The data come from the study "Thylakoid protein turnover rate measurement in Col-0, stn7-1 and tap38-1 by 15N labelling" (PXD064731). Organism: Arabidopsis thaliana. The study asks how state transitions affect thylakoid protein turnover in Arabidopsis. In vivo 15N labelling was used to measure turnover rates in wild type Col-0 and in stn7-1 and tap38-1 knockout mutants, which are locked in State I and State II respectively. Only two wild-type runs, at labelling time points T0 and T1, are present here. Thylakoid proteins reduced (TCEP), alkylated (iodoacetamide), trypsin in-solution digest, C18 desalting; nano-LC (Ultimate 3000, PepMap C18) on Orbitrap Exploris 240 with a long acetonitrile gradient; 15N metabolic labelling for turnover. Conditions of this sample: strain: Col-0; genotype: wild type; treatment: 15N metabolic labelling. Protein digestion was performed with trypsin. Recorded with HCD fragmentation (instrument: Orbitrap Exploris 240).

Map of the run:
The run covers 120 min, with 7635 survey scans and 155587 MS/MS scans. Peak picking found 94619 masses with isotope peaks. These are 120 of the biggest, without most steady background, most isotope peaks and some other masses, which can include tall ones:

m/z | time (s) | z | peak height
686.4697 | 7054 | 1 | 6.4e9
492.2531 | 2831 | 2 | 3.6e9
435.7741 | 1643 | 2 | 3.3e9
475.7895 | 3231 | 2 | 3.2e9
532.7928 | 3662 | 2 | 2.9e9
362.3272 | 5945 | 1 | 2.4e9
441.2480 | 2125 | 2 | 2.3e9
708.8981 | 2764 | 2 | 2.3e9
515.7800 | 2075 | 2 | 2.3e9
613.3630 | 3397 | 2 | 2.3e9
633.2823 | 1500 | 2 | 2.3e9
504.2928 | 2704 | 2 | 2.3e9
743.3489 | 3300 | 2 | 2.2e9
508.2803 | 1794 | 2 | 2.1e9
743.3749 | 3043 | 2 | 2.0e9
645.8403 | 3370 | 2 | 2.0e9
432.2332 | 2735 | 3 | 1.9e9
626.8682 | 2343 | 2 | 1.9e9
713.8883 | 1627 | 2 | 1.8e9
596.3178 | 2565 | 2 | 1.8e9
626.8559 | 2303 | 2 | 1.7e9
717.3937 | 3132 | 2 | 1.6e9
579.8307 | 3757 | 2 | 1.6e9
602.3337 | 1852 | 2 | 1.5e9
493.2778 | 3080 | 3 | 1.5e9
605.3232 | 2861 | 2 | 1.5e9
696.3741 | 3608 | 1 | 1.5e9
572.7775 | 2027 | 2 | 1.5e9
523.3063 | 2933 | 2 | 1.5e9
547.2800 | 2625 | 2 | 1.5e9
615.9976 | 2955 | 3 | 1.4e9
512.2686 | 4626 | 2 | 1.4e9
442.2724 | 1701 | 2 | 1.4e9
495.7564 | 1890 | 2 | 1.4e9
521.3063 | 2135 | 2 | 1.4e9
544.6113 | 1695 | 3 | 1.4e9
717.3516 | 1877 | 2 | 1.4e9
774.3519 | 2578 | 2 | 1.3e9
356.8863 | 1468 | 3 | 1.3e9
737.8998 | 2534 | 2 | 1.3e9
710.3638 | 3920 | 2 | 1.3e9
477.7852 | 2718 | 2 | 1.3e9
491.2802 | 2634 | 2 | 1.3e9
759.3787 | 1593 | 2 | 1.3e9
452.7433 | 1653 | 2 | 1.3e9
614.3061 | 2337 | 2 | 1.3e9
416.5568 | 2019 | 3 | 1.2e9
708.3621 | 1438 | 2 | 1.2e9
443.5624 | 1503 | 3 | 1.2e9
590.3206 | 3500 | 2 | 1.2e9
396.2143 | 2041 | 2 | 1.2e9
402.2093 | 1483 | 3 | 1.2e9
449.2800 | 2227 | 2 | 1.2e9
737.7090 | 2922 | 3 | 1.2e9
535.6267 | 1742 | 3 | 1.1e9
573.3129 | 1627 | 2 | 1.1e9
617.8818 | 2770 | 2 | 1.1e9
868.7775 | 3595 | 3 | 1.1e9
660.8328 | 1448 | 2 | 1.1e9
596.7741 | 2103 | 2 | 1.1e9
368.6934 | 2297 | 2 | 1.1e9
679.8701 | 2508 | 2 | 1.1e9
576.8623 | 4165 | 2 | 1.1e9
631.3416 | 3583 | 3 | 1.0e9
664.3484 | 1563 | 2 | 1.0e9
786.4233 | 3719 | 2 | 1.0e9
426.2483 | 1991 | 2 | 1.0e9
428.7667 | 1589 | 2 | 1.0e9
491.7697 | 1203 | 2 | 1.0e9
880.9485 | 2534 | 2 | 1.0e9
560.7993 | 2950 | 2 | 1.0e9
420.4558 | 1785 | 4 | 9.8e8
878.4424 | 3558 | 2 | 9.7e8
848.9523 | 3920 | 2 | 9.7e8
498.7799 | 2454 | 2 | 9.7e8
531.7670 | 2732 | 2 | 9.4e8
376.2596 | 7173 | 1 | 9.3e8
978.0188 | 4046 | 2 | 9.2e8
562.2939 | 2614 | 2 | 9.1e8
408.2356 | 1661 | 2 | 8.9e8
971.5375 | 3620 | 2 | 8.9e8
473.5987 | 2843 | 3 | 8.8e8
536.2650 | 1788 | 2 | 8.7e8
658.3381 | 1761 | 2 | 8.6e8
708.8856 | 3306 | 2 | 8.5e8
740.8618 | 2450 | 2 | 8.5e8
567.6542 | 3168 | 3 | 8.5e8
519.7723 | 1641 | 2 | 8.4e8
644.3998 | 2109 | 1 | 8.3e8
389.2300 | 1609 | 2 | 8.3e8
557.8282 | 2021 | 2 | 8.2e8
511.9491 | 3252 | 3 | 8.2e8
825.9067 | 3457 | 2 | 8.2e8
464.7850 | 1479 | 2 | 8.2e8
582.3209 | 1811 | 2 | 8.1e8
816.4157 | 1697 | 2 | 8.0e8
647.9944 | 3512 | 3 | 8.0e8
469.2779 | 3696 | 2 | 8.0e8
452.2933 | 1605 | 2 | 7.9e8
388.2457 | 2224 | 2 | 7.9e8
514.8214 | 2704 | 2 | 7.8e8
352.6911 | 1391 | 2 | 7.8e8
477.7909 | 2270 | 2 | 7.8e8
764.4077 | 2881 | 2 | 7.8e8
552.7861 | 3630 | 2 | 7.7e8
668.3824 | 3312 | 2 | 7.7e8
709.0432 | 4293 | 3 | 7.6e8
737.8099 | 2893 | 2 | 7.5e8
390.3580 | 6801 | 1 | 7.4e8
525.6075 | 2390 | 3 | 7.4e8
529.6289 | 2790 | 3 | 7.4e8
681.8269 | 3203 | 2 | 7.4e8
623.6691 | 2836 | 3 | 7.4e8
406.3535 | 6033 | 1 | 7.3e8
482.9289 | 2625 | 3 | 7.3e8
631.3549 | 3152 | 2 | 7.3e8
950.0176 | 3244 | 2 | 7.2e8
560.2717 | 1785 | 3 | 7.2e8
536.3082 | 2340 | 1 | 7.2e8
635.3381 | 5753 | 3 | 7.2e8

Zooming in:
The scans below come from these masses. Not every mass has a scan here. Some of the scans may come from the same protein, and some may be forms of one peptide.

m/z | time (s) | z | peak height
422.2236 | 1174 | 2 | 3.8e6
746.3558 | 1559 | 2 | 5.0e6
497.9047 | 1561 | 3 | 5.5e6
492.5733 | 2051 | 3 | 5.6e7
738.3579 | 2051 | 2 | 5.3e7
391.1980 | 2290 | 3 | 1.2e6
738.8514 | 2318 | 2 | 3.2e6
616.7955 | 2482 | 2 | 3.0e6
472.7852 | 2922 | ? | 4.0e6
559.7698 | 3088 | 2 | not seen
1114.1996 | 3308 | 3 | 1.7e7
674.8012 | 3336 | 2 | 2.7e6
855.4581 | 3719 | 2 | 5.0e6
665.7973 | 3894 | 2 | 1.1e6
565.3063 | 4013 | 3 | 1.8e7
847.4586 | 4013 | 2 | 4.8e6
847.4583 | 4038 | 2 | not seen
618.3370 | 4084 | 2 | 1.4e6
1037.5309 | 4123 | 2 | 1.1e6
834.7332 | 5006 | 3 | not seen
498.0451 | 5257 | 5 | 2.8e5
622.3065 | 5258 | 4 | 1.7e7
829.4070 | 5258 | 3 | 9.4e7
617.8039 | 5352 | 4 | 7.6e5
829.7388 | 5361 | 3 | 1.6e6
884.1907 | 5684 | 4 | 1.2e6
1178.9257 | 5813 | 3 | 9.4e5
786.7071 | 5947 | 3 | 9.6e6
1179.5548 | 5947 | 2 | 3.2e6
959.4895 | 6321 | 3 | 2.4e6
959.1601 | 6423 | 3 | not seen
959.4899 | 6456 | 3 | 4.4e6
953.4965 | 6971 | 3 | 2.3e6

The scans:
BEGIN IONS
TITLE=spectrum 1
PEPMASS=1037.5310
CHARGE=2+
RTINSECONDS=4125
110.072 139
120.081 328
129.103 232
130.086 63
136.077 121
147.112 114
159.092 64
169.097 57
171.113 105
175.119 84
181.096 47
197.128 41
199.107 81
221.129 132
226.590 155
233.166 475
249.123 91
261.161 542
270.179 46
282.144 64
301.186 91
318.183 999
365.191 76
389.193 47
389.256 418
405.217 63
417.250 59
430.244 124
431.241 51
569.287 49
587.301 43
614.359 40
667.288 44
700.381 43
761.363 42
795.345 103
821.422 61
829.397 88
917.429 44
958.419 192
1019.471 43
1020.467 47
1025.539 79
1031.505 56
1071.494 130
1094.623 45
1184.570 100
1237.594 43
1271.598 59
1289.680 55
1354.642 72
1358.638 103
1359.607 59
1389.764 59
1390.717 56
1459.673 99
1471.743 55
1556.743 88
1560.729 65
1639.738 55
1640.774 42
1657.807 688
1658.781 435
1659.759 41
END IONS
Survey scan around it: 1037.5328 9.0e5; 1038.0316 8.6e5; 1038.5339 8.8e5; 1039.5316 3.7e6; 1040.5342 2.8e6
Annotation: 147.112 = y1 +K; 667.288 = y5; 795.345 = y6 +Q; 958.419 = y7 +Y; 1071.494 = y8 +L; 1184.570 = y9 +L; 1271.598 = y10 +S; 1358.638 = y11 +S; 1459.673 = y12 +T; 1560.729 = y13 +T; 1657.807 = y14 +P; 829.397 = y14++; 261.161 = b2 +FL; 318.183 = b3 +G; 417.250 = b4 +V; 129.103 = y1-H2O; 130.086 = y1-NH3; 1640.774 = y14-NH3; 1389.764 = b13-H2O; 1390.717 = b13-NH3; 233.166 = a2; 171.113 = internal LG; 181.096 = internal PT-H2O; 197.128 = internal VP; 199.107 = internal PT; 270.179 = internal LGV; 587.301 = internal PTTSSL; 120.081 = imm F; 136.077 = imm Y
Peptide call: FLGVPTTSSLLYQEEFDK
How sure: high

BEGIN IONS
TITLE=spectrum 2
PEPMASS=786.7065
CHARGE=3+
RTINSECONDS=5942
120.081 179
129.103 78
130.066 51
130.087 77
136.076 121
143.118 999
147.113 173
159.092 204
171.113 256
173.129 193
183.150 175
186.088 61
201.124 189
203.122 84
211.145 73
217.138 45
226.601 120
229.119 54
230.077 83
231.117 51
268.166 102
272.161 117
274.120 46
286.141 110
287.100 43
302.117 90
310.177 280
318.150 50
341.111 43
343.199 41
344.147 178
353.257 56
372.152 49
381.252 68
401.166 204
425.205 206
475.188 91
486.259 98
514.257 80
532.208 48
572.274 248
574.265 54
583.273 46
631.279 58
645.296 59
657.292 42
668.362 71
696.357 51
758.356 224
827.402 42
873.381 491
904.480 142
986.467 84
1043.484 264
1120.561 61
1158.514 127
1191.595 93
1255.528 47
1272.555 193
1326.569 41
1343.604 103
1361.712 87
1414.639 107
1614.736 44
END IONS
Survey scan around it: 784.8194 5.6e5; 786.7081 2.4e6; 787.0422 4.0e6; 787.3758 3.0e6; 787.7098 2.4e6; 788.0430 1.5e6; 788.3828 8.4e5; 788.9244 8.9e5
Annotation: 147.113 = y1 +K; 310.177 = y2 +Y; 425.205 = y3 +D; 572.274 = y4 +F; 758.356 = y5 +W; 873.381 = y6 +D; 986.467 = y7 +I; 1043.484 = y8 +G; 1158.514 = y9 +D; 1272.555 = y10 +N; 1343.604 = y11 +A; 1414.639 = y12 +A; 1614.736 = y14 +SL; 171.113 = b2 +GI; 286.141 = b3 +D; 401.166 = b4 +D; 514.257 = b5 +I; 645.296 = b6 +M; 129.103 = y1-H2O; 130.087 = y1-NH3; 1255.528 = y10-NH3; 1326.569 = y11-NH3; 143.118 = a2; 486.259 = a5; 173.129 = internal SL-CO; 186.088 = internal AN; 201.124 = internal SL; 203.122 = internal MV-CO; 229.119 = internal ID; 230.077 = internal ND; 231.117 = internal MV; 272.161 = internal SLA; 274.120 = internal DW-CO; 287.100 = internal NDG; 302.117 = internal DW; 318.150 = internal MVS; 343.199 = internal SLAA; 344.147 = internal IDD; 372.152 = internal AAND; 475.188 = internal DDIM; 120.081 = imm F; 136.076 = imm Y; 159.092 = imm W
Peptide call: GIDDIMVSLAANDGIDWFDYK
How sure: high

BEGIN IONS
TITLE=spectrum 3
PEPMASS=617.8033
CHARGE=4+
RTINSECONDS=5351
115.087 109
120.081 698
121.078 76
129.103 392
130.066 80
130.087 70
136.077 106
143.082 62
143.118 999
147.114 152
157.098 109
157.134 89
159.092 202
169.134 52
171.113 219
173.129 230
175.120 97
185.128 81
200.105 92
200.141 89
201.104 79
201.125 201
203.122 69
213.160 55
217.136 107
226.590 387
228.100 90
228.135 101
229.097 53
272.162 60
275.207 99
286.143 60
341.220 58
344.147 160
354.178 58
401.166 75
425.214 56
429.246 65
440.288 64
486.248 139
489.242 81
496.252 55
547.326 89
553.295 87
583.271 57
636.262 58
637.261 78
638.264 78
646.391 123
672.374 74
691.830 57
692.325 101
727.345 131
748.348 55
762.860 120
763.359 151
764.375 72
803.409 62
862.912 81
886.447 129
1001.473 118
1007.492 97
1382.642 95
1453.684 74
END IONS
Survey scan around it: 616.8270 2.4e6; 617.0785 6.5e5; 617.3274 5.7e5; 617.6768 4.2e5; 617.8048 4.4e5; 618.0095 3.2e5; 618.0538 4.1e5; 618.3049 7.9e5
Relative to scan 2, the neutral mass is about 110.09 Da heavier. Shared peaks include that scan's b2, b3, b4 and y1. Moved by the same mass: scan 2's y10 to 1382.642 (y11 here), y11 to 1453.684 (y12 here).
Annotation: 147.114 = y1 +K; 275.207 = y2 +K; 553.295 = y4 +DY; 886.447 = y6 +WF; 1001.473 = y7 +D; 1382.642 = y11; 691.830 = y11++; 1453.684 = y12 +A; 727.345 = y12++; 762.860 = y13++ +A; 862.912 = y15++ +SL; 171.113 = b2 +GI; 286.143 = b3 +D; 401.166 = b4 +D; 129.103 = y1-H2O; 130.087 = y1-NH3; 143.118 = a2; 115.087 = internal AA-CO; 143.082 = internal AA; 157.134 = internal LA-CO; 173.129 = internal SL-CO; 185.128 = internal LA; 201.125 = internal SL; 272.162 = internal SLA; 344.147 = internal IDD; 120.081 = imm F; 136.077 = imm Y; 159.092 = imm W; 763.359 = y13++ 13C
Peptide call: GIDDIMVSLAAND[Dehydrated]GIDWFDYKK
How sure: medium

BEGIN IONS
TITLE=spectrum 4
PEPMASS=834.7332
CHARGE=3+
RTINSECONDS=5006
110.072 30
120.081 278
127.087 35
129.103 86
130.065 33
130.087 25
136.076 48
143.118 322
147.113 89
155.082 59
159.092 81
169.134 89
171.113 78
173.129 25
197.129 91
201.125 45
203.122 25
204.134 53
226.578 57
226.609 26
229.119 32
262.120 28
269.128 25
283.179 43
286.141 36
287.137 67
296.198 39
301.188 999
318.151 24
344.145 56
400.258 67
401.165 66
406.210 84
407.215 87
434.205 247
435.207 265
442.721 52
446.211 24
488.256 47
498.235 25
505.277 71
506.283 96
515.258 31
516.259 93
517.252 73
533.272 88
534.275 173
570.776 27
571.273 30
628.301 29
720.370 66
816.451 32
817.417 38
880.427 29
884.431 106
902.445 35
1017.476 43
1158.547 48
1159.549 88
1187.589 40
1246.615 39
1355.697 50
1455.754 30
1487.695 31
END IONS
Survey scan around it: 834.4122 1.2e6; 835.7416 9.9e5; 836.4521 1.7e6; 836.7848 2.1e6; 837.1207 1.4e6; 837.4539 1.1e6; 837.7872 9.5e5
Annotation: 147.113 = y1 +K; 902.445 = y6; 1017.476 = y7 +D; 1187.589 = y9 +GI; 1487.695 = y12 +AND; 171.113 = b2 +GI; 286.141 = b3 +D; 401.165 = b4 +D; 129.103 = y1-H2O; 130.087 = y1-NH3; 884.431 = y6-H2O; 442.721 = y6-H2O++; 143.118 = a2; 318.151 = internal MVS; 344.145 = internal IDD; 120.081 = imm F; 136.076 = imm Y; 159.092 = imm W
Peptide call: GIDDIMVSLAANDGIDW[Oxidation]FDYKK
How sure: very low

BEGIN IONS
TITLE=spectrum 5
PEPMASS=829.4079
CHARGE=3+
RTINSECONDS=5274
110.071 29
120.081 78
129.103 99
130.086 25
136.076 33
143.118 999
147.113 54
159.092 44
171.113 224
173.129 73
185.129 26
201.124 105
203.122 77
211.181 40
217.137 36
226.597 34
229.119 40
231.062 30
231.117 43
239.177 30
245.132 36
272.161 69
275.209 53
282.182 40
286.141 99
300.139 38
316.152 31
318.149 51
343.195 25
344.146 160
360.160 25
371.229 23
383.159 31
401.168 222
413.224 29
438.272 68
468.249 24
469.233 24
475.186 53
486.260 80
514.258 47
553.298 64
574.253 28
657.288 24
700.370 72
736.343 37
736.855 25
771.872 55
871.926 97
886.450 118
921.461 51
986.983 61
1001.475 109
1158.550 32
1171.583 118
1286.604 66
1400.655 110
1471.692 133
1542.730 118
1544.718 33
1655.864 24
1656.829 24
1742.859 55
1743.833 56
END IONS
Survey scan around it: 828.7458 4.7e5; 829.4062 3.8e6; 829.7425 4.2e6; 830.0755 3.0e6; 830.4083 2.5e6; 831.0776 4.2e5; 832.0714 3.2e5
Compared with scan 2, the neutral mass is about 128.10 Da heavier. Shared peaks include scan 2's b2, b3, b4, b5 and y1. Shifted by that mass: that scan's y2 to 438.272 (y3 here), y3 to 553.298 (y4 here), y4 to 700.370 (y5 here), y5 to 886.450 (y6 here), y6 to 1001.475 (y7 here).
Annotation: 147.113 = y1 +K; 275.209 = y2 +K; 438.272 = y3 +Y; 553.298 = y4 +D; 700.370 = y5 +F; 886.450 = y6 +W; 1001.475 = y7 +D; 1171.583 = y9 +GI; 1286.604 = y10 +D; 1400.655 = y11 +N; 1471.692 = y12 +A; 736.343 = y12++; 1542.730 = y13 +A; 771.872 = y13++; 1742.859 = y15 +SL; 871.926 = y15++; 921.461 = y16++ +V; 986.983 = y17++ +M; 1158.550 = y20++ +DDI; 171.113 = b2 +GI; 286.141 = b3 +D; 401.168 = b4 +D; 514.258 = b5 +I; 129.103 = y1-H2O; 130.086 = y1-NH3; 383.159 = b4-H2O; 143.118 = a2; 486.260 = a5; 173.129 = internal SL-CO; 185.129 = internal LA; 201.124 = internal SL; 203.122 = internal MV-CO; 217.137 = internal IM-CO; 229.119 = internal ID; 231.062 = internal DD; 231.117 = internal MV; 245.132 = internal IM; 272.161 = internal SLA; 300.139 = internal MVS-H2O; 318.149 = internal MVS; 344.146 = internal IDD; 360.160 = internal DIM; 371.229 = internal VSLA; 475.186 = internal DDIM; 120.081 = imm F; 136.076 = imm Y; 159.092 = imm W
Peptide call: GIDDIMVSLAANDGIDWFDYKK
How sure: high

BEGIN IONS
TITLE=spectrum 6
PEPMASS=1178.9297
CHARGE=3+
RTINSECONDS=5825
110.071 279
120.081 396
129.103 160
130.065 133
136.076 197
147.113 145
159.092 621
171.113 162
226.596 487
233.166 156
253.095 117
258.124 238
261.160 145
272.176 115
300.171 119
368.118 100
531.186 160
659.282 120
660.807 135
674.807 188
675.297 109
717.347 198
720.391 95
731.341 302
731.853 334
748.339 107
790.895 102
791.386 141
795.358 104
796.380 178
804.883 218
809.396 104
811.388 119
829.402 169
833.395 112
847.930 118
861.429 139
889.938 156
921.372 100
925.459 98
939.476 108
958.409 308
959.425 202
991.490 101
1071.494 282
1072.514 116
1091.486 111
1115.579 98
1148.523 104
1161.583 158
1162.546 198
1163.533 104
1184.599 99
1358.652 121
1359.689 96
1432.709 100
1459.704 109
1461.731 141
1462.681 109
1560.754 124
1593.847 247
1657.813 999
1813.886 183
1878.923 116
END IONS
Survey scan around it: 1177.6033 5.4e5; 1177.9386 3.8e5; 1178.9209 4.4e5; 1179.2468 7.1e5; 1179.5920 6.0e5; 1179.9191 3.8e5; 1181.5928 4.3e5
Against scan 1, the neutral mass is about 1460.72 Da heavier. The peaks in common include scan 1's y6, y7, y8, y11, y12, y13, y14 and y14++.
Annotation: 147.113 = y1 +K; 795.358 = y6; 958.409 = y7 +Y; 1071.494 = y8 +L; 1184.599 = y9 +L; 1358.652 = y11 +SS; 1459.704 = y12 +T; 1560.754 = y13 +T; 1657.813 = y14 +P; 829.402 = y14++; 1813.886 = y16 +GV; 253.095 = b2 +HD; 368.118 = b3 +D; 531.186 = b4 +Y; 659.282 = b5 +K; 921.372 = b7 +FN[Deamidated]; 1091.486 = b9 +GL; 674.807 = b11++ +AW; 731.341 = b12++ +L; 804.883 = b13++ +F; 861.429 = b14++ +L; 889.938 = b15++ +G; 939.476 = b16++ +V; 129.103 = y1-H2O; 796.380 = b13-NH3++; 171.113 = internal GL; 233.166 = internal LF-CO; 258.124 = internal AW; 261.160 = internal LF; 272.176 = internal WL-CO; 300.171 = internal WL; 110.071 = imm H; 120.081 = imm F; 136.076 = imm Y; 159.092 = imm W
Peptide call: HDDYKFN[Deamidated]GLAWLFLGVPTTSSLLYQEEFDK
How sure: fairly high

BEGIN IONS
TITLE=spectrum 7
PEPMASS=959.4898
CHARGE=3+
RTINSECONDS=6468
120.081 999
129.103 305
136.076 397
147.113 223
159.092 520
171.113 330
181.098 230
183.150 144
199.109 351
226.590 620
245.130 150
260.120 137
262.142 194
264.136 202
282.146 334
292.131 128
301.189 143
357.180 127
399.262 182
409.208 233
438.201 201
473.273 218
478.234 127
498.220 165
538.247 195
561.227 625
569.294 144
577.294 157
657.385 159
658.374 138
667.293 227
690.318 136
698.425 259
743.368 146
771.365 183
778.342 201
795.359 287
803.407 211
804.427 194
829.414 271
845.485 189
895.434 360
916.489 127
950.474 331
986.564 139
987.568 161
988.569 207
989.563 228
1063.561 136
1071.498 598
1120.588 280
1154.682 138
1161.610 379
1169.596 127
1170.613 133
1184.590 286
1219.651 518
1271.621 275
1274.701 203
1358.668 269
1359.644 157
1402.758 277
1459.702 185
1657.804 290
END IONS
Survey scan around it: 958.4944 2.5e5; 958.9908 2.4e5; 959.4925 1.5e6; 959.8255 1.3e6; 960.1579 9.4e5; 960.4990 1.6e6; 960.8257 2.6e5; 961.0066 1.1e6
Compared with scan 6, the neutral mass is about 658.32 Da lighter. Recurring here: scan 6's y1, y6, y8, y9, y11, y12, y14 and y14++.
Annotation: 147.113 = y1 +K; 262.142 = y2 +D; 409.208 = y3 +F; 538.247 = y4 +E; 667.293 = y5 +E; 795.359 = y6 +Q; 1071.498 = y8 +LY; 1184.590 = y9 +L; 1271.621 = y10 +S; 1358.668 = y11 +S; 1459.702 = y12 +T; 1657.804 = y14 +PT; 829.414 = y14++; 690.318 = b6; 803.407 = b7 +L; 950.474 = b8 +F; 1063.561 = b9 +L; 1120.588 = b10 +G; 1219.651 = b11 +V; 129.103 = y1-H2O; 292.131 = a3; 171.113 = internal GL; 181.098 = internal PT-H2O; 199.109 = internal PT; 357.180 = internal N[Deamidated]GLA; 120.081 = imm F; 136.076 = imm Y; 159.092 = imm W
Peptide call: FN[Deamidated]GLAWLFLGVPTTSSLLYQEEFDK
How sure: fairly high

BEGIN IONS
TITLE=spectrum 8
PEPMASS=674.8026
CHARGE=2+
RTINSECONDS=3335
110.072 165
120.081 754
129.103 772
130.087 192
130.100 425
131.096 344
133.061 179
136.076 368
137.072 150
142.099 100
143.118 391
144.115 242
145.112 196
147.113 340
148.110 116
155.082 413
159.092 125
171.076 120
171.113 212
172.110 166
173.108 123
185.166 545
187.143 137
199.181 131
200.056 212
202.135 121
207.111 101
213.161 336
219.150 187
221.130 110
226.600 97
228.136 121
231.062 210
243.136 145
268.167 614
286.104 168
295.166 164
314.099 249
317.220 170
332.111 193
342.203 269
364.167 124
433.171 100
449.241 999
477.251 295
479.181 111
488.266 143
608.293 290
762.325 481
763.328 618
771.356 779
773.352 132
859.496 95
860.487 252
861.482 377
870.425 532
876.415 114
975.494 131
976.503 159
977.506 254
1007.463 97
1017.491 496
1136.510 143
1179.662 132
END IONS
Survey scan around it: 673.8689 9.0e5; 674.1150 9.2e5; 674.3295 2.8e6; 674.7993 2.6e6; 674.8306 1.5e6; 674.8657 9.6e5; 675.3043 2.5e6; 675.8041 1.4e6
Annotation: 147.113 = y1 +K; 317.220 = y3 +GL; 477.251 = y4 +C[Carbamidomethyl]; 608.293 = y5 +M; 771.356 = y6 +Y; 870.425 = y7 +V; 1017.491 = y8 +F; 231.062 = b2 +DN[Deamidated]; 332.111 = b3 +T; 479.181 = b4 +F; 129.103 = y1-H2O; 130.087 = y1-NH3; 314.099 = b3-H2O; 120.081 = imm F; 136.076 = imm Y
Peptide call: DN[Deamidated]TFVYMC[Carbamidomethyl]GLK
How sure: high

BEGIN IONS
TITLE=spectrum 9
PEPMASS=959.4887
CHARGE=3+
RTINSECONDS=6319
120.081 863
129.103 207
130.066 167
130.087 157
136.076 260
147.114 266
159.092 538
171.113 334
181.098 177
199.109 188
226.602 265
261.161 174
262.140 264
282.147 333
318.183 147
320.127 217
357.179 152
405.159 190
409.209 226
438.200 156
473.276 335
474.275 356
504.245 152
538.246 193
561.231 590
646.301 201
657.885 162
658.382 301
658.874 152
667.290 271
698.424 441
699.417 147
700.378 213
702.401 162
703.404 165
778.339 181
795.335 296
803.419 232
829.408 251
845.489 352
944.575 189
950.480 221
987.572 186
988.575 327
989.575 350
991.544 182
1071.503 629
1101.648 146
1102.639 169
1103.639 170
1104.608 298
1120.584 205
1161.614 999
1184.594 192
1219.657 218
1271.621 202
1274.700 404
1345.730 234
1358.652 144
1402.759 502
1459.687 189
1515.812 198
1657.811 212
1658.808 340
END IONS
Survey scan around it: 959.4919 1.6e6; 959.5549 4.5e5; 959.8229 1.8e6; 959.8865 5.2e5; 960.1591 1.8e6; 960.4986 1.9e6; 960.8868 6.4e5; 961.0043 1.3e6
Same precursor as scan 7, but 2 min earlier. Recurring here: that scan's y5, y8, y9, y10, y11, y12, y14 and y14++.
Annotation: 147.114 = y1 +K; 262.140 = y2 +D; 409.209 = y3 +F; 538.246 = y4 +E; 667.290 = y5 +E; 1071.503 = y8 +LYQ; 1184.594 = y9 +L; 1271.621 = y10 +S; 1358.652 = y11 +S; 1459.687 = y12 +T; 1657.811 = y14 +PT; 829.408 = y14++; 320.127 = b3 +FN[Deamidated]G; 504.245 = b5 +LA; 803.419 = b7 +WL; 950.480 = b8 +F; 1120.584 = b10 +LG; 1219.657 = b11 +V; 129.103 = y1-H2O; 130.087 = y1-NH3; 778.339 = y6-NH3; 318.183 = internal FLG; 357.179 = internal N[Deamidated]GLA; 120.081 = imm F; 136.076 = imm Y; 159.092 = imm W; 1658.808 = y14 13C
Peptide call: FN[Deamidated]GLAWLFLGVPTTSSLLYQEEFDK
How sure: fairly high

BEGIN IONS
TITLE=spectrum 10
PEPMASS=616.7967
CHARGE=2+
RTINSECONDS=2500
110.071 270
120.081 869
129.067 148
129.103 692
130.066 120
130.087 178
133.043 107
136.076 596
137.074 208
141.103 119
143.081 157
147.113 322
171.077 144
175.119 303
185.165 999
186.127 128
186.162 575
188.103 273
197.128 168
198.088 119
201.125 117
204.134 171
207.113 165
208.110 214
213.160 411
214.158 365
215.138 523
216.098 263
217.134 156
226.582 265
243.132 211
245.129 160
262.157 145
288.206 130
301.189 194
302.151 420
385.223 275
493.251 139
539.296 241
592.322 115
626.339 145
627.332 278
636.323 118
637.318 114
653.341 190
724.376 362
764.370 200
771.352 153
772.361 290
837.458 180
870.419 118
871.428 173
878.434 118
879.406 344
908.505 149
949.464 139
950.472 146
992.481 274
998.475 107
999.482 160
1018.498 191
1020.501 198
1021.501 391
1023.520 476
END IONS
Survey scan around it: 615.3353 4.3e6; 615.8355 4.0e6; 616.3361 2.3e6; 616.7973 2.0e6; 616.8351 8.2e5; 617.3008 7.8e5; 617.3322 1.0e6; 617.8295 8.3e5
Compared with scan 8, this peptide measures about 116.01 Da lighter. The peaks in common include scan 8's y1, y6 and y7. Shifted by that mass: scan 8's b3 to 216.098 (b2 here).
Annotation: 147.113 = y1 +K; 771.352 = y6; 870.419 = y7 +V; 216.098 = b2 +NT; 129.103 = y1-H2O; 130.087 = y1-NH3; 198.088 = b2-H2O; 188.103 = a2; 120.081 = imm F; 133.043 = imm C(cam); 136.076 = imm Y
Peptide call: NTFVYMC[Carbamidomethyl]GLK
How sure: medium

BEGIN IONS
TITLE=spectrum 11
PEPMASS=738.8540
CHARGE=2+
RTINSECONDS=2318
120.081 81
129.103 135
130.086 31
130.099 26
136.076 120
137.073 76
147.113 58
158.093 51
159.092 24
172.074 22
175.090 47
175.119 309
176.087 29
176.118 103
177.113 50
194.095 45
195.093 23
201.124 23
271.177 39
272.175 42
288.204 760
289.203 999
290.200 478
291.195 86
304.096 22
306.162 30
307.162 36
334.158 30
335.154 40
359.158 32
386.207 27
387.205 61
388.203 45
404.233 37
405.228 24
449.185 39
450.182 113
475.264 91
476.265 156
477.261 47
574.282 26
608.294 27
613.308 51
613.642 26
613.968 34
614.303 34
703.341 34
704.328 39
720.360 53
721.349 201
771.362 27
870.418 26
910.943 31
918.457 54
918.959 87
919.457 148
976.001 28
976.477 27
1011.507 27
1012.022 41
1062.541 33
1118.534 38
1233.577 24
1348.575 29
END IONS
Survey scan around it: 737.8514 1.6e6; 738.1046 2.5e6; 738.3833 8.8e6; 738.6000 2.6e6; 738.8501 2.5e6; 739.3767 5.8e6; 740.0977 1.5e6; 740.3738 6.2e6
Against scan 8, this peptide measures about 128.10 Da heavier. The peaks in common include scan 8's y1, y4, y5, y6 and y7. Moved by the same mass: that scan's b2 to 359.158 (b3 here).
Annotation: 147.113 = y1 +K; 477.261 = y4 +C[Carbamidomethyl]GL; 608.294 = y5 +M; 771.362 = y6 +Y; 870.418 = y7 +V; 1118.534 = y9 +TF; 1233.577 = y10 +N[Deamidated]; 1348.575 = y11 +D; 359.158 = b3 +KDN[Deamidated]; 129.103 = y1-H2O; 130.086 = y1-NH3; 120.081 = imm F; 136.076 = imm Y
Peptide call: KDN[Deamidated]TFVYMC[Carbamidomethyl]GLK
How sure: medium

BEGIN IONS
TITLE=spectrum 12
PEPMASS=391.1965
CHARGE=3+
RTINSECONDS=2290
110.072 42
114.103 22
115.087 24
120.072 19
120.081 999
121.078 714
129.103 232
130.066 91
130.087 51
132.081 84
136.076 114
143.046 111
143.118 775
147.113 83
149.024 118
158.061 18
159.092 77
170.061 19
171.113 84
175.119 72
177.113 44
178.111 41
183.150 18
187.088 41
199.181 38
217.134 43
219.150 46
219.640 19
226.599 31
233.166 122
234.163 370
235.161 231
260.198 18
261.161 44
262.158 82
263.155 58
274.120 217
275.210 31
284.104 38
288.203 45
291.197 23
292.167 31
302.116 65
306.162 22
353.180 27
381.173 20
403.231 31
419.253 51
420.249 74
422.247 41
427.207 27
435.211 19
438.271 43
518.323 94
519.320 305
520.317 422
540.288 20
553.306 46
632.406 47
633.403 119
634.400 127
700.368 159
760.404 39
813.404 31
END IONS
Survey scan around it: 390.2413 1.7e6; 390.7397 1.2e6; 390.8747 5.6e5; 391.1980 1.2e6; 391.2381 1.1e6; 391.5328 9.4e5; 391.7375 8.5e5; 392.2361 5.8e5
Compared with scan 5, the neutral mass is about 1314.63 Da lighter. The peaks in common include scan 5's b2, y1, y2, y3, y4 and y5.
Annotation: 147.113 = y1 +K; 275.210 = y2 +K; 438.271 = y3 +Y; 219.640 = y3++; 553.306 = y4 +D; 700.368 = y5 +F; 171.113 = b2 +GI; 129.103 = y1-H2O; 130.087 = y1-NH3; 435.211 = y6-NH3++; 143.118 = a2; 120.081 = imm F; 136.076 = imm Y; 159.092 = imm W
Peptide call: GIDWFDYKK
How sure: medium

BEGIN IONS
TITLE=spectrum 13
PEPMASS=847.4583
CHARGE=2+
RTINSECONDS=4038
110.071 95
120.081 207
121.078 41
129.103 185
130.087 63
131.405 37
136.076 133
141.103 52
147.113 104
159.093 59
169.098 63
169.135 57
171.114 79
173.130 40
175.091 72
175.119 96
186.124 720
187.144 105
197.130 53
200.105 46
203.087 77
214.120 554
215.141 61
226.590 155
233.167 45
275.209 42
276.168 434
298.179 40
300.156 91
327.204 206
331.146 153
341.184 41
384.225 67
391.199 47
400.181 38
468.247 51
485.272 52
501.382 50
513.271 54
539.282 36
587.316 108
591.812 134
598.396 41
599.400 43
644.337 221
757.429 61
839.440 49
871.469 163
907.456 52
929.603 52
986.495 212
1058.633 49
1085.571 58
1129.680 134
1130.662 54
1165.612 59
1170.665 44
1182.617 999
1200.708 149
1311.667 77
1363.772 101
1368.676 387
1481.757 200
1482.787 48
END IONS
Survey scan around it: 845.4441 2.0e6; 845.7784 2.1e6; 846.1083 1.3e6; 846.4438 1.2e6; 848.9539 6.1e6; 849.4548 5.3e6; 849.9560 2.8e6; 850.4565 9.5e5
Annotation: 147.113 = y1 +K; 275.209 = y2 +K; 501.382 = y4 +LL; 929.603 = y7 +LWE; 1058.633 = y8 +E; 1129.680 = y9 +A; 1200.708 = y10 +A; 1363.772 = y11 +Y; 203.087 = b2 +MA; 331.146 = b3 +Q; 129.103 = y1-H2O; 130.087 = y1-NH3; 175.091 = a2; 136.076 = imm Y; 159.093 = imm W
Peptide call: MAQYAAELWELLKK
How sure: fairly high

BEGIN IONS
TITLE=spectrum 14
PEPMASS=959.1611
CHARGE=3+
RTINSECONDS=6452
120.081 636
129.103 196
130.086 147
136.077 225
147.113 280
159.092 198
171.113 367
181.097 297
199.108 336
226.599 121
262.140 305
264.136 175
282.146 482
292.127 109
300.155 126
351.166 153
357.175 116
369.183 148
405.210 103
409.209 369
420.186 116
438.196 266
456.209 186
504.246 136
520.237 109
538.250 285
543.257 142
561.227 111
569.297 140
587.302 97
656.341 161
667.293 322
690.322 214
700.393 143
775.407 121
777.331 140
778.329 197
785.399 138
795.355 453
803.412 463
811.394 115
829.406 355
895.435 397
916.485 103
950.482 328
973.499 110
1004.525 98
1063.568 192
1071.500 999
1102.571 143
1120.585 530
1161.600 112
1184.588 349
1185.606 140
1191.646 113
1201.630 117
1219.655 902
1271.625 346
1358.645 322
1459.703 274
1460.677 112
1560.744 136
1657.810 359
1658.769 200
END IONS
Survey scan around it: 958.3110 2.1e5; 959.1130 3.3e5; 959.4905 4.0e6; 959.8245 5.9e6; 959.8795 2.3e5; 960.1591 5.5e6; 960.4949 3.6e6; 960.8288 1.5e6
Against scan 9, this peptide measures about 0.98 Da lighter. Shared peaks include that scan's y5, y8, y9, y10, y11, y12, y14 and y14++.
Annotation: 147.113 = y1 +K; 262.140 = y2 +D; 409.209 = y3 +F; 538.250 = y4 +E; 667.293 = y5 +E; 795.355 = y6 +Q; 1071.500 = y8 +LY; 1184.588 = y9 +L; 1271.625 = y10 +S; 1358.645 = y11 +S; 1459.703 = y12 +T; 1560.744 = y13 +T; 1657.810 = y14 +P; 829.406 = y14++; 129.103 = y1-H2O; 130.086 = y1-NH3; 520.237 = y4-H2O; 777.331 = y6-H2O; 778.329 = y6-NH3; 785.399 = b7-NH3; 1102.571 = b10-NH3; 1201.630 = b11-NH3; 171.113 = internal GL; 181.097 = internal PT-H2O; 199.108 = internal PT; 282.146 = internal PTT-H2O; 300.155 = internal PTT; 587.302 = internal PTTSSL; 120.081 = imm F; 136.077 = imm Y; 159.092 = imm W
Peptide call: FNGLAWLFLGVPTTSSLLYQEEFDK
How sure: high

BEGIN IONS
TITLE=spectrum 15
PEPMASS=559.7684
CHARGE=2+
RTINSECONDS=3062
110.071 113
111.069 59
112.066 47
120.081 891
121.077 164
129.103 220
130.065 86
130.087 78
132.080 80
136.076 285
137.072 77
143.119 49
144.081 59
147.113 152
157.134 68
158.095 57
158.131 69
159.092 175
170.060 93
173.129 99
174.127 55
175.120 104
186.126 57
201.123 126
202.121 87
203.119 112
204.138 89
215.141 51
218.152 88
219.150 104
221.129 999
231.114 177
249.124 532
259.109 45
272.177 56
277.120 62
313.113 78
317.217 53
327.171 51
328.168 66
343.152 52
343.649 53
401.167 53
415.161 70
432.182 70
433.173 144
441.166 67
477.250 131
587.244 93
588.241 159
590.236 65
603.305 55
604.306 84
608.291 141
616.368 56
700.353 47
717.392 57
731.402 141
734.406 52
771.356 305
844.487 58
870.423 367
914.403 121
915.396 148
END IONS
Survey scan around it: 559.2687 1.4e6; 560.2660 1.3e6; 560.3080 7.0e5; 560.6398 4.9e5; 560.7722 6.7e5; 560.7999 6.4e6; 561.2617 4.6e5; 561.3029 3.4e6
Relative to scan 8, this peptide measures about 230.07 Da lighter. The peaks in common include scan 8's y1, y3, y4, y5, y6 and y7.
Annotation: 147.113 = y1 +K; 317.217 = y3 +GL; 477.250 = y4 +C[Carbamidomethyl]; 608.291 = y5 +M; 771.356 = y6 +Y; 870.423 = y7 +V; 249.124 = b2 +TF; 129.103 = y1-H2O; 130.087 = y1-NH3; 231.114 = b2-H2O; 221.129 = a2; 120.081 = imm F; 136.076 = imm Y
Peptide call: TFVYMC[Carbamidomethyl]GLK
How sure: fairly high

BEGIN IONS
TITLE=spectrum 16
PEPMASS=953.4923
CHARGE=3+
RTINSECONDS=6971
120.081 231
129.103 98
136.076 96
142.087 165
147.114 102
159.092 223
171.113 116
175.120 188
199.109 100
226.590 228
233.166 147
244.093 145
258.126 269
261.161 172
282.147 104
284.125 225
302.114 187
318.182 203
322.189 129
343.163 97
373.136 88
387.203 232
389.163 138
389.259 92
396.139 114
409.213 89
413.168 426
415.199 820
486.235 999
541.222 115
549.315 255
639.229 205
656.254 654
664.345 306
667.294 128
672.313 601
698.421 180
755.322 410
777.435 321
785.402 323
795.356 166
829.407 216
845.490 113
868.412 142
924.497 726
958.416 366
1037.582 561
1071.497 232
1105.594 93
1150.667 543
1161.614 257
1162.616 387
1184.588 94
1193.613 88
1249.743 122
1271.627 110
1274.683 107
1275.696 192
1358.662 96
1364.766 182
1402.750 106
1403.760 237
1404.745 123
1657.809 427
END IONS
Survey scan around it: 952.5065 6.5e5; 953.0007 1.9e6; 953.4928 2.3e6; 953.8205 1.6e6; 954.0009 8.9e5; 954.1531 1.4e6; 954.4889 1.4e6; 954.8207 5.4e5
Relative to scan 14, this peptide measures about 17.01 Da lighter. Shared peaks include that scan's y5, y6, y8, y9, y10, y11, y14 and y14++.
Annotation: 147.114 = y1 +K; 409.213 = y3 +FD; 667.294 = y5 +EE; 795.356 = y6 +Q; 958.416 = y7 +Y; 1071.497 = y8 +L; 1184.588 = y9 +L; 1271.627 = y10 +S; 1358.662 = y11 +S; 1657.809 = y14 +PTT; 829.407 = y14++; 302.114 = b3 +FN[Ammonia-loss]G; 415.199 = b4 +L; 486.235 = b5 +A; 672.313 = b6 +W; 785.402 = b7 +L; 129.103 = y1-H2O; 387.203 = a4; 318.182 = internal FLG; 120.081 = imm F; 136.076 = imm Y; 159.092 = imm W
Peptide call: FN[Ammonia-loss]GLAWLFLGVPTTSSLLYQEEFDK
How sure: medium

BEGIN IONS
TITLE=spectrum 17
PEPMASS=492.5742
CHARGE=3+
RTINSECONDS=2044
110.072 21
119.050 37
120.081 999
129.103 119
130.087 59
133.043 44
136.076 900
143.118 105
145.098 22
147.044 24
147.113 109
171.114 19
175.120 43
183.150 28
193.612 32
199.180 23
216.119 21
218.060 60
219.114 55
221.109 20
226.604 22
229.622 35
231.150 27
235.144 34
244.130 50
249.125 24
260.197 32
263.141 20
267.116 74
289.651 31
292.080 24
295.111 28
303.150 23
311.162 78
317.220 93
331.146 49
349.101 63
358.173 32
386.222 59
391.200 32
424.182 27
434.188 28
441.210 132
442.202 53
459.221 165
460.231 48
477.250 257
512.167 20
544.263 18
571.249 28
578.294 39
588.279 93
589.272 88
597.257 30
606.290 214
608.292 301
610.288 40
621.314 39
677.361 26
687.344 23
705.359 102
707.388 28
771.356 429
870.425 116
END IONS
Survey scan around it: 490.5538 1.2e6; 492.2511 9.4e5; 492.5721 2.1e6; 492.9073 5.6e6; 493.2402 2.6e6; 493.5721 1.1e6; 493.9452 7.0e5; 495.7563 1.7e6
Against scan 15, this peptide measures about 357.18 Da heavier. Recurring here: scan 15's y1, y3, y4, y5, y6 and y7. Shifted by that mass: scan 15's b2 to 606.290 (b5 here).
Annotation: 147.113 = y1 +K; 260.197 = y2 +L; 317.220 = y3 +G; 477.250 = y4 +C[Carbamidomethyl]; 608.292 = y5 +M; 771.356 = y6 +Y; 870.425 = y7 +V; 244.130 = b2 +KD; 358.173 = b3 +N; 459.221 = b4 +T; 606.290 = b5 +F; 705.359 = b6 +V; 129.103 = y1-H2O; 130.087 = y1-NH3; 441.210 = b4-H2O; 221.109 = b4-H2O++; 588.279 = b5-H2O; 687.344 = b6-H2O; 571.249 = b9-H2O++; 578.294 = a5; 677.361 = a6; 143.118 = internal GL-CO; 171.114 = internal GL; 218.060 = internal C[Carbamidomethyl]G; 235.144 = internal VY-CO; 249.125 = internal TF; 263.141 = internal VY; 267.116 = internal YM-CO; 292.080 = internal MC[Carbamidomethyl]; 295.111 = internal YM; 331.146 = internal C[Carbamidomethyl]GL; 349.101 = internal MC[Carbamidomethyl]G; 512.167 = internal YMC[Carbamidomethyl]G; 120.081 = imm F; 133.043 = imm C(cam); 136.076 = imm Y
Peptide call: KDNTFVYMC[Carbamidomethyl]GLK
How sure: high

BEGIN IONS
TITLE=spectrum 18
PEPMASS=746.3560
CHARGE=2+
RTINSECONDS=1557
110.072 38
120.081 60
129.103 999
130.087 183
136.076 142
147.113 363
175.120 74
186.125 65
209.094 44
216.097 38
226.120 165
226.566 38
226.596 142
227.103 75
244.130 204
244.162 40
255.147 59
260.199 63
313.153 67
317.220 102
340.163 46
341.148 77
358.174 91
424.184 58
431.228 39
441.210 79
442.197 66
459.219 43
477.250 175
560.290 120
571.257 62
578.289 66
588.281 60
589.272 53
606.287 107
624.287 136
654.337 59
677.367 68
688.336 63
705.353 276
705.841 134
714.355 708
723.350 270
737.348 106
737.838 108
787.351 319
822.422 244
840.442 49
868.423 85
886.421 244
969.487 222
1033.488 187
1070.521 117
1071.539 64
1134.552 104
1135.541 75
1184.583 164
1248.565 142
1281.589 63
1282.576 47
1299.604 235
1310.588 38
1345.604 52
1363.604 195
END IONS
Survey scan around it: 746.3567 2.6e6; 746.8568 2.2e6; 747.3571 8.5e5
Against scan 17, the neutral mass is about 16.00 Da heavier. Shared peaks include scan 17's b3, b4, b5, b6, y1, y2, y3 and y4. Shifted by that mass: that scan's y5 to 624.287, y6 to 787.351, y7 to 886.421.
Annotation: 147.113 = y1 +K; 260.199 = y2 +L; 317.220 = y3 +G; 477.250 = y4 +C[Carbamidomethyl]; 624.287 = y5 +M[Oxidation]; 787.351 = y6 +Y; 886.421 = y7 +V; 1033.488 = y8 +F; 1134.552 = y9 +T; 1248.565 = y10 +N; 1363.604 = y11 +D; 244.130 = b2 +KD; 358.174 = b3 +N; 459.219 = b4 +T; 606.287 = b5 +F; 705.353 = b6 +V; 868.423 = b7 +Y; 1345.604 = b11; 129.103 = y1-H2O; 130.087 = y1-NH3; 560.290 = y5-CH4SO; 723.350 = y6-CH4SO; 822.422 = y7-CH4SO; 969.487 = y8-CH4SO; 1184.583 = y10-CH4SO; 1299.604 = y11-CH4SO; 226.120 = b2-H2O; 227.103 = b2-NH3; 340.163 = b3-H2O; 341.148 = b3-NH3; 441.210 = b4-H2O; 442.197 = b4-NH3; 588.281 = b5-H2O; 589.272 = b5-NH3; 688.336 = b6-NH3; 1281.589 = b11-CH4SO; 431.228 = a4; 677.367 = a6; 714.355 = prec-CH4SO++; 737.348 = prec-H2O++; 737.838 = prec-NH3++; 216.097 = internal NT; 120.081 = imm F; 136.076 = imm Y
Peptide call: KDNTFVYM[Oxidation]C[Carbamidomethyl]GLK
How sure: high

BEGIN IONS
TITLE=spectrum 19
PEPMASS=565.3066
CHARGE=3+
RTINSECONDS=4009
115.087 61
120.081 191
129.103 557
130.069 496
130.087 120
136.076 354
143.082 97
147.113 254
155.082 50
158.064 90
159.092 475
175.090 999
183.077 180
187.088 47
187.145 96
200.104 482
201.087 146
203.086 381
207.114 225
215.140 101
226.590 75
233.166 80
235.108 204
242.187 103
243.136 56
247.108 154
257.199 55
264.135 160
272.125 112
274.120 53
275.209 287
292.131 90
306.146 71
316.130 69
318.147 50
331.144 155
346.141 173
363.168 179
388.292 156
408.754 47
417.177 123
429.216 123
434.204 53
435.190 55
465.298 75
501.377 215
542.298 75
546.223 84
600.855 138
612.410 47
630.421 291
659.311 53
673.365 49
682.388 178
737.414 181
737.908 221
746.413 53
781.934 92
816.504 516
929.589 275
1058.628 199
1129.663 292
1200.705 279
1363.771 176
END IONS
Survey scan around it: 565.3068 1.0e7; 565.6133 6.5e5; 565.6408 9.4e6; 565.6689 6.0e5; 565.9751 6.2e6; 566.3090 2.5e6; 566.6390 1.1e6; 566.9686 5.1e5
The same neutral mass as scan 13, in a different charge state and at about the same time. Shared peaks include scan 13's y1, y2, y4, y7, y8, y9, y10 and y11.
Annotation: 147.113 = y1 +K; 275.209 = y2 +K; 388.292 = y3 +L; 501.377 = y4 +L; 630.421 = y5 +E; 816.504 = y6 +W; 408.754 = y6++; 929.589 = y7 +L; 465.298 = y7++; 1058.628 = y8 +E; 1129.663 = y9 +A; 1200.705 = y10 +A; 600.855 = y10++; 1363.771 = y11 +Y; 682.388 = y11++; 746.413 = y12++ +Q; 781.934 = y13++ +A; 203.086 = b2 +MA; 331.144 = b3 +Q; 129.103 = y1-H2O; 130.087 = y1-NH3; 257.199 = y2-H2O; 612.410 = y5-H2O; 737.414 = y12-H2O++; 737.908 = y12-NH3++; 175.090 = a2; 115.087 = internal AA-CO; 143.082 = internal AA; 183.077 = internal AE-H2O; 200.104 = internal AQ; 201.087 = internal AE; 207.114 = internal YA-CO; 215.140 = internal EL-CO; 235.108 = internal YA; 242.187 = internal LK; 243.136 = internal EL; 264.135 = internal QY-CO; 272.125 = internal AAE; 292.131 = internal QY; 306.146 = internal YAA; 316.130 = internal WE; 363.168 = internal AQY; 429.216 = internal ELW; 434.204 = internal AQYA; 435.190 = internal YAAE; 542.298 = internal LWEL; 136.076 = imm Y; 159.092 = imm W
Peptide call: MAQYAAELWELLKK
How sure: high

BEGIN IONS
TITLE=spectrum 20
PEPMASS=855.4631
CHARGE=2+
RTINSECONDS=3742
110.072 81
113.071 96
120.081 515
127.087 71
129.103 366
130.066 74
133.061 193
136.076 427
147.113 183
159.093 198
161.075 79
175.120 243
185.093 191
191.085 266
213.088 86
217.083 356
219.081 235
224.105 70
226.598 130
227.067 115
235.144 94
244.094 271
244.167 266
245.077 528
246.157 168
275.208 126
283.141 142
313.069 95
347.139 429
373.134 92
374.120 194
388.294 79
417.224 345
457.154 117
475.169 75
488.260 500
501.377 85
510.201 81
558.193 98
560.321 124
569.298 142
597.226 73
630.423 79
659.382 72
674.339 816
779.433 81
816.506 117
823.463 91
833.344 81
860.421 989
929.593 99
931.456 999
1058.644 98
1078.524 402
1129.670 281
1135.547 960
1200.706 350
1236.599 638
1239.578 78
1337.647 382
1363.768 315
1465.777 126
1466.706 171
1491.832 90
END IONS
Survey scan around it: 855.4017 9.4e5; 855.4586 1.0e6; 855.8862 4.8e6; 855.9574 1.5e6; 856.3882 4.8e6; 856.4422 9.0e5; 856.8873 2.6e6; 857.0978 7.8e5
Compared with scan 13, the neutral mass is about 16.01 Da heavier. Shared peaks include that scan's y1, y2, y4, y7, y8, y9, y10 and y11.
Annotation: 147.113 = y1 +K; 275.208 = y2 +K; 388.294 = y3 +L; 501.377 = y4 +L; 630.423 = y5 +E; 816.506 = y6 +W; 929.593 = y7 +L; 1058.644 = y8 +E; 1129.670 = y9 +A; 1200.706 = y10 +A; 1363.768 = y11 +Y; 1491.832 = y12 +Q; 219.081 = b2 +M[Oxidation]A; 347.139 = b3 +Q; 510.201 = b4 +Y; 129.103 = y1-H2O; 283.141 = b3-CH4SO; 191.085 = a2; 136.076 = imm Y; 159.093 = imm W
Peptide call: M[Oxidation]AQYAAELWELLKK
How sure: fairly high

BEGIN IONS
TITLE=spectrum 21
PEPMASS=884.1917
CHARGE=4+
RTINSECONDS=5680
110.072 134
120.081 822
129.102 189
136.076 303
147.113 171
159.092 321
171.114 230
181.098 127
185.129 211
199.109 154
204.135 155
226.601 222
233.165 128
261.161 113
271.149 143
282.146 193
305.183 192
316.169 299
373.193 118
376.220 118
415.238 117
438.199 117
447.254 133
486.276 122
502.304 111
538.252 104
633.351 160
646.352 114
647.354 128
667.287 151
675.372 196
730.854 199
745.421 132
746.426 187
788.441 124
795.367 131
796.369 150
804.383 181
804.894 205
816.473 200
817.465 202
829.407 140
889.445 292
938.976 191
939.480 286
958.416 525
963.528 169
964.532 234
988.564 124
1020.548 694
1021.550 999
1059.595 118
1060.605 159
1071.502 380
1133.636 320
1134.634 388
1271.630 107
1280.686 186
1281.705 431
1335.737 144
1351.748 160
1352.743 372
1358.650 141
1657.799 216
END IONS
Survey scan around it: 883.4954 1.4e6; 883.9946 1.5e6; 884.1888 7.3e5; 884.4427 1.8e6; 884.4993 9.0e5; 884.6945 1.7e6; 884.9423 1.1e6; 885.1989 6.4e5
Against scan 6, this peptide measures about 1.03 Da lighter. Recurring here: that scan's y1, y7, y8, y11, y14 and y14++. Moved by the same mass, divided by the ion's charge: that scan's b13++ to 804.383, b16++ to 938.976.
Annotation: 147.113 = y1 +K; 538.252 = y4 +EFD; 667.287 = y5 +E; 958.416 = y7 +YQ; 1071.502 = y8 +L; 1271.630 = y10 +SL; 1358.650 = y11 +S; 1657.799 = y14 +PTT; 829.407 = y14++; 730.854 = b12++; 804.383 = b13++ +F; 889.445 = b15++ +LG; 938.976 = b16++ +V; 129.102 = y1-H2O; 110.072 = imm H; 120.081 = imm F; 136.076 = imm Y; 159.092 = imm W; 939.480 = b16++ 13C
Peptide call: HDDYKFNGLAWLFLGVPTTSSLLYQEEFDK
How sure: fairly high
Looks chimeric with: LAMVAFLGFAVQAAATGK, 2+, precursor 883.50. Ions: 185.129 = b2; 204.135 = y2; 305.183 = y3; 316.169 = b3; 376.220 = y4; 415.238 = b4; 447.254 = y5; 486.276 = b5; 646.352 = y7; 745.421 = y8; 746.426 = b7; 963.528 = y10; 1020.548 = y11; 1021.550 = b10; 1133.636 = y12; 1351.748 = y14

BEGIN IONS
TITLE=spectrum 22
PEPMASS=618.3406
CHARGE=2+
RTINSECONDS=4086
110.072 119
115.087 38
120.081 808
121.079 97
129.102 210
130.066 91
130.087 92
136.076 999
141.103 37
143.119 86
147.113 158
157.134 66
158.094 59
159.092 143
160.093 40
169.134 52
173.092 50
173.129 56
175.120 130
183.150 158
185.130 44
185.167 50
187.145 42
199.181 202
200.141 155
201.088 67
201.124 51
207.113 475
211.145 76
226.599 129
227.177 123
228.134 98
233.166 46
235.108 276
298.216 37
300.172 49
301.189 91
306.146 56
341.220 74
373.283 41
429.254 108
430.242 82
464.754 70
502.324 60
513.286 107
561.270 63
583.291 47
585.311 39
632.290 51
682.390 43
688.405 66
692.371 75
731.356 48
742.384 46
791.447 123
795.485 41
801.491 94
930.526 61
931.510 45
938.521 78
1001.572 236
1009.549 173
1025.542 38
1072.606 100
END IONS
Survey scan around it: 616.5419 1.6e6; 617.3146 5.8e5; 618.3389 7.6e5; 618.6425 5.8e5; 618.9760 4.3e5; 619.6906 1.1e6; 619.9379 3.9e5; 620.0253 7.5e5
Annotation: 147.113 = y1 +K; 373.283 = y3 +LL; 502.324 = y4 +E; 688.405 = y5 +W; 801.491 = y6 +L; 930.526 = y7 +E; 1001.572 = y8 +A; 1072.606 = y9 +A; 235.108 = b2 +YA; 306.146 = b3 +A; 129.102 = y1-H2O; 130.087 = y1-NH3; 207.113 = a2; 136.076 = imm Y; 159.092 = imm W
Peptide call: YAAELWELLK
How sure: high

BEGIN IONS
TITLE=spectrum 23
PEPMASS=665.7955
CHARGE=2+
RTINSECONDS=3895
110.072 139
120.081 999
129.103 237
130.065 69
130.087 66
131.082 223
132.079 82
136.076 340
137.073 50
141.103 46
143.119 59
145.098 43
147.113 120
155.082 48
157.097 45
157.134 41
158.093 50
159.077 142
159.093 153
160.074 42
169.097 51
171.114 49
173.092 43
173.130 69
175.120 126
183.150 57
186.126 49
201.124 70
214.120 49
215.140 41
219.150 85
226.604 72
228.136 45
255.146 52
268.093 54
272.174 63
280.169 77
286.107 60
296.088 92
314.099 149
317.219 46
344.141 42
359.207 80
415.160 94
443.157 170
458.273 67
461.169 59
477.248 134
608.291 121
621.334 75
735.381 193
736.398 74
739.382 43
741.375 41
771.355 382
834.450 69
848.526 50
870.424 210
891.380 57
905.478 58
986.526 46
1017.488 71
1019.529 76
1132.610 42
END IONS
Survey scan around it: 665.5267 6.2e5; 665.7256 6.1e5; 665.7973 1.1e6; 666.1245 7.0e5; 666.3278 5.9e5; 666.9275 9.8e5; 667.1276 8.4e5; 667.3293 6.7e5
Compared with scan 8, the neutral mass is about 18.01 Da lighter. Recurring here: scan 8's y1, y3, y4, y5, y6, y7 and y8. Moved by the same mass: scan 8's b3 to 314.099, b4 to 461.169.
Annotation: 147.113 = y1 +K; 317.219 = y3 +GL; 477.248 = y4 +C[Carbamidomethyl]; 608.291 = y5 +M; 771.355 = y6 +Y; 870.424 = y7 +V; 1017.488 = y8 +F; 314.099 = b3 +DN[Ammonia-loss]T; 461.169 = b4 +F; 129.103 = y1-H2O; 130.087 = y1-NH3; 296.088 = b3-H2O; 443.157 = b4-H2O; 286.107 = a3; 143.119 = internal GL-CO; 171.114 = internal GL; 120.081 = imm F; 136.076 = imm Y
Peptide call: DN[Ammonia-loss]TFVYMC[Carbamidomethyl]GLK
How sure: medium

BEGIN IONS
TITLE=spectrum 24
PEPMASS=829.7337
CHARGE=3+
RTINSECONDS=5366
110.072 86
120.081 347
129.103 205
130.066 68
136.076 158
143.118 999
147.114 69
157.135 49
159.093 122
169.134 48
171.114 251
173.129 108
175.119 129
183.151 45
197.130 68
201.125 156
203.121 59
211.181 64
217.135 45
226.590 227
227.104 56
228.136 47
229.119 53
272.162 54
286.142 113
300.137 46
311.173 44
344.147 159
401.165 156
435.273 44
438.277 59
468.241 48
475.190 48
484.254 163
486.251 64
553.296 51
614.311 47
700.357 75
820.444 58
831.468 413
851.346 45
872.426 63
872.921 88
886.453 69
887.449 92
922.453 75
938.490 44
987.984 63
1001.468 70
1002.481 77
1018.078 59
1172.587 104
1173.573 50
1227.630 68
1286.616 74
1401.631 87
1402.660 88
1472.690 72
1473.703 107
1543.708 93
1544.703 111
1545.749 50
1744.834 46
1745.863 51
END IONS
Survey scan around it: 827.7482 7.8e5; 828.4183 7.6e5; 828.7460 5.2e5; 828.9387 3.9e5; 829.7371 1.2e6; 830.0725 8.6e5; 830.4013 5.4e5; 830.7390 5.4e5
Relative to scan 5, this peptide measures about 0.98 Da heavier. The peaks in common include scan 5's b4, y1, y3, y4, y5, y6, y7 and y10. Moved by the same mass, divided by the ion's charge: scan 5's y11 to 1401.631, y12 to 1472.690, y13 to 1543.708, y15++ to 872.426.
Annotation: 147.114 = y1 +K; 438.277 = y3 +YK; 553.296 = y4 +D; 700.357 = y5 +F; 886.453 = y6 +W; 1001.468 = y7 +D; 1286.616 = y10 +DGI; 1401.631 = y11 +N[Deamidated]; 1472.690 = y12 +A; 1543.708 = y13 +A; 872.426 = y15++ +SL; 171.114 = b2 +GI; 286.142 = b3 +D; 401.165 = b4 +D; 129.103 = y1-H2O; 143.118 = a2; 173.129 = internal SL-CO; 201.125 = internal SL; 229.119 = internal ID; 272.162 = internal SLA; 344.147 = internal IDD; 475.190 = internal DDIM; 120.081 = imm F; 136.076 = imm Y; 159.093 = imm W; 872.921 = y15++ 13C; 1002.481 = y7 13C; 1473.703 = y12 13C; 1544.703 = y13 13C
Peptide call: GIDDIMVSLAAN[Deamidated]DGIDWFDYKK
How sure: high

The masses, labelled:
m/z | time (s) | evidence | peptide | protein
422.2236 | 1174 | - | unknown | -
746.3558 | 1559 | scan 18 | KDNTFVYM[Oxidation]C[Carbamidomethyl]GLK | LFNR2 (or a close relative)
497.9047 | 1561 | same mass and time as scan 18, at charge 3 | KDNTFVYM[Oxidation]C[Carbamidomethyl]GLK | LFNR2 (or a close relative)
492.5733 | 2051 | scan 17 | KDNTFVYMC[Carbamidomethyl]GLK | LFNR2 (or a close relative)
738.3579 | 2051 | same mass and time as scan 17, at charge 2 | KDNTFVYMC[Carbamidomethyl]GLK | LFNR2 (or a close relative)
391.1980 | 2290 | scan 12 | GIDWFDYKK (uncertain) | LFNR2, if the peptide is right
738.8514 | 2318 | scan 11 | KDN[Deamidated]TFVYMC[Carbamidomethyl]GLK (uncertain) | LFNR2 (or a close relative), if the peptide is right
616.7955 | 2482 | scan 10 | NTFVYMC[Carbamidomethyl]GLK (uncertain) | LFNR2 (or a close relative), if the peptide is right
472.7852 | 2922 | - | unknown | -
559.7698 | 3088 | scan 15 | TFVYMC[Carbamidomethyl]GLK | LFNR2 (or a close relative)
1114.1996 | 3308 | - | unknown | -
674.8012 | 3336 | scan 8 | DN[Deamidated]TFVYMC[Carbamidomethyl]GLK | LFNR2 (or a close relative)
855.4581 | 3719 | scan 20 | M[Oxidation]AQYAAELWELLKK | LFNR2
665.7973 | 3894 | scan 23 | DN[Ammonia-loss]TFVYMC[Carbamidomethyl]GLK (uncertain) | LFNR2 (or a close relative), if the peptide is right
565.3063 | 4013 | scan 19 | MAQYAAELWELLKK | LFNR2
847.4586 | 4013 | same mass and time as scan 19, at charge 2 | MAQYAAELWELLKK | LFNR2
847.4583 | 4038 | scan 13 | MAQYAAELWELLKK | LFNR2
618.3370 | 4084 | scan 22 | YAAELWELLK | LFNR2
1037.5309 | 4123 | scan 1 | FLGVPTTSSLLYQEEFDK | LFNR2
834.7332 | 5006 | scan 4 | GIDDIMVSLAANDGIDW[Oxidation]FDYKK (only a guess) | LFNR2, if the peptide is right
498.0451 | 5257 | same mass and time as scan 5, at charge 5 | GIDDIMVSLAANDGIDWFDYKK | LFNR2
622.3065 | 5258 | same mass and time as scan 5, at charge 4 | GIDDIMVSLAANDGIDWFDYKK | LFNR2
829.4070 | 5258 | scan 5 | GIDDIMVSLAANDGIDWFDYKK | LFNR2
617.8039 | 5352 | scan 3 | GIDDIMVSLAAND[Dehydrated]GIDWFDYKK (uncertain) | LFNR2, if the peptide is right
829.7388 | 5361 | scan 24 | GIDDIMVSLAAN[Deamidated]DGIDWFDYKK | LFNR2
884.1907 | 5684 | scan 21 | HDDYKFNGLAWLFLGVPTTSSLLYQEEFDK | LFNR2
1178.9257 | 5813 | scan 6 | HDDYKFN[Deamidated]GLAWLFLGVPTTSSLLYQEEFDK | LFNR2
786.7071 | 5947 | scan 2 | GIDDIMVSLAANDGIDWFDYK | LFNR2
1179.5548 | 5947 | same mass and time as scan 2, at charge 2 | GIDDIMVSLAANDGIDWFDYK | LFNR2
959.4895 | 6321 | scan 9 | FN[Deamidated]GLAWLFLGVPTTSSLLYQEEFDK | LFNR2
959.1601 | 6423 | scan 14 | FNGLAWLFLGVPTTSSLLYQEEFDK | LFNR2
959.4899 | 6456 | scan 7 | FN[Deamidated]GLAWLFLGVPTTSSLLYQEEFDK | LFNR2
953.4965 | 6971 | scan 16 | FN[Ammonia-loss]GLAWLFLGVPTTSSLLYQEEFDK (uncertain) | LFNR2, if the peptide is right

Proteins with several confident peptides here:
- Scans 1, 2, 5, 6, 7, 8, 9, 13, 14, 15, 17, 18, 19, 20, 21, 22 and 24: 10 peptides of Ferredoxin--NADP reductase, leaf isozyme 2, chloroplastic (LFNR2, Q8W493). These scans cover residues 244-273, 306-330 and 335-356 of its 369 residues. 3 of the peptides could also come from a close relative. Scans 3, 4, 10, 11, 12, 16 and 23 may belong here too.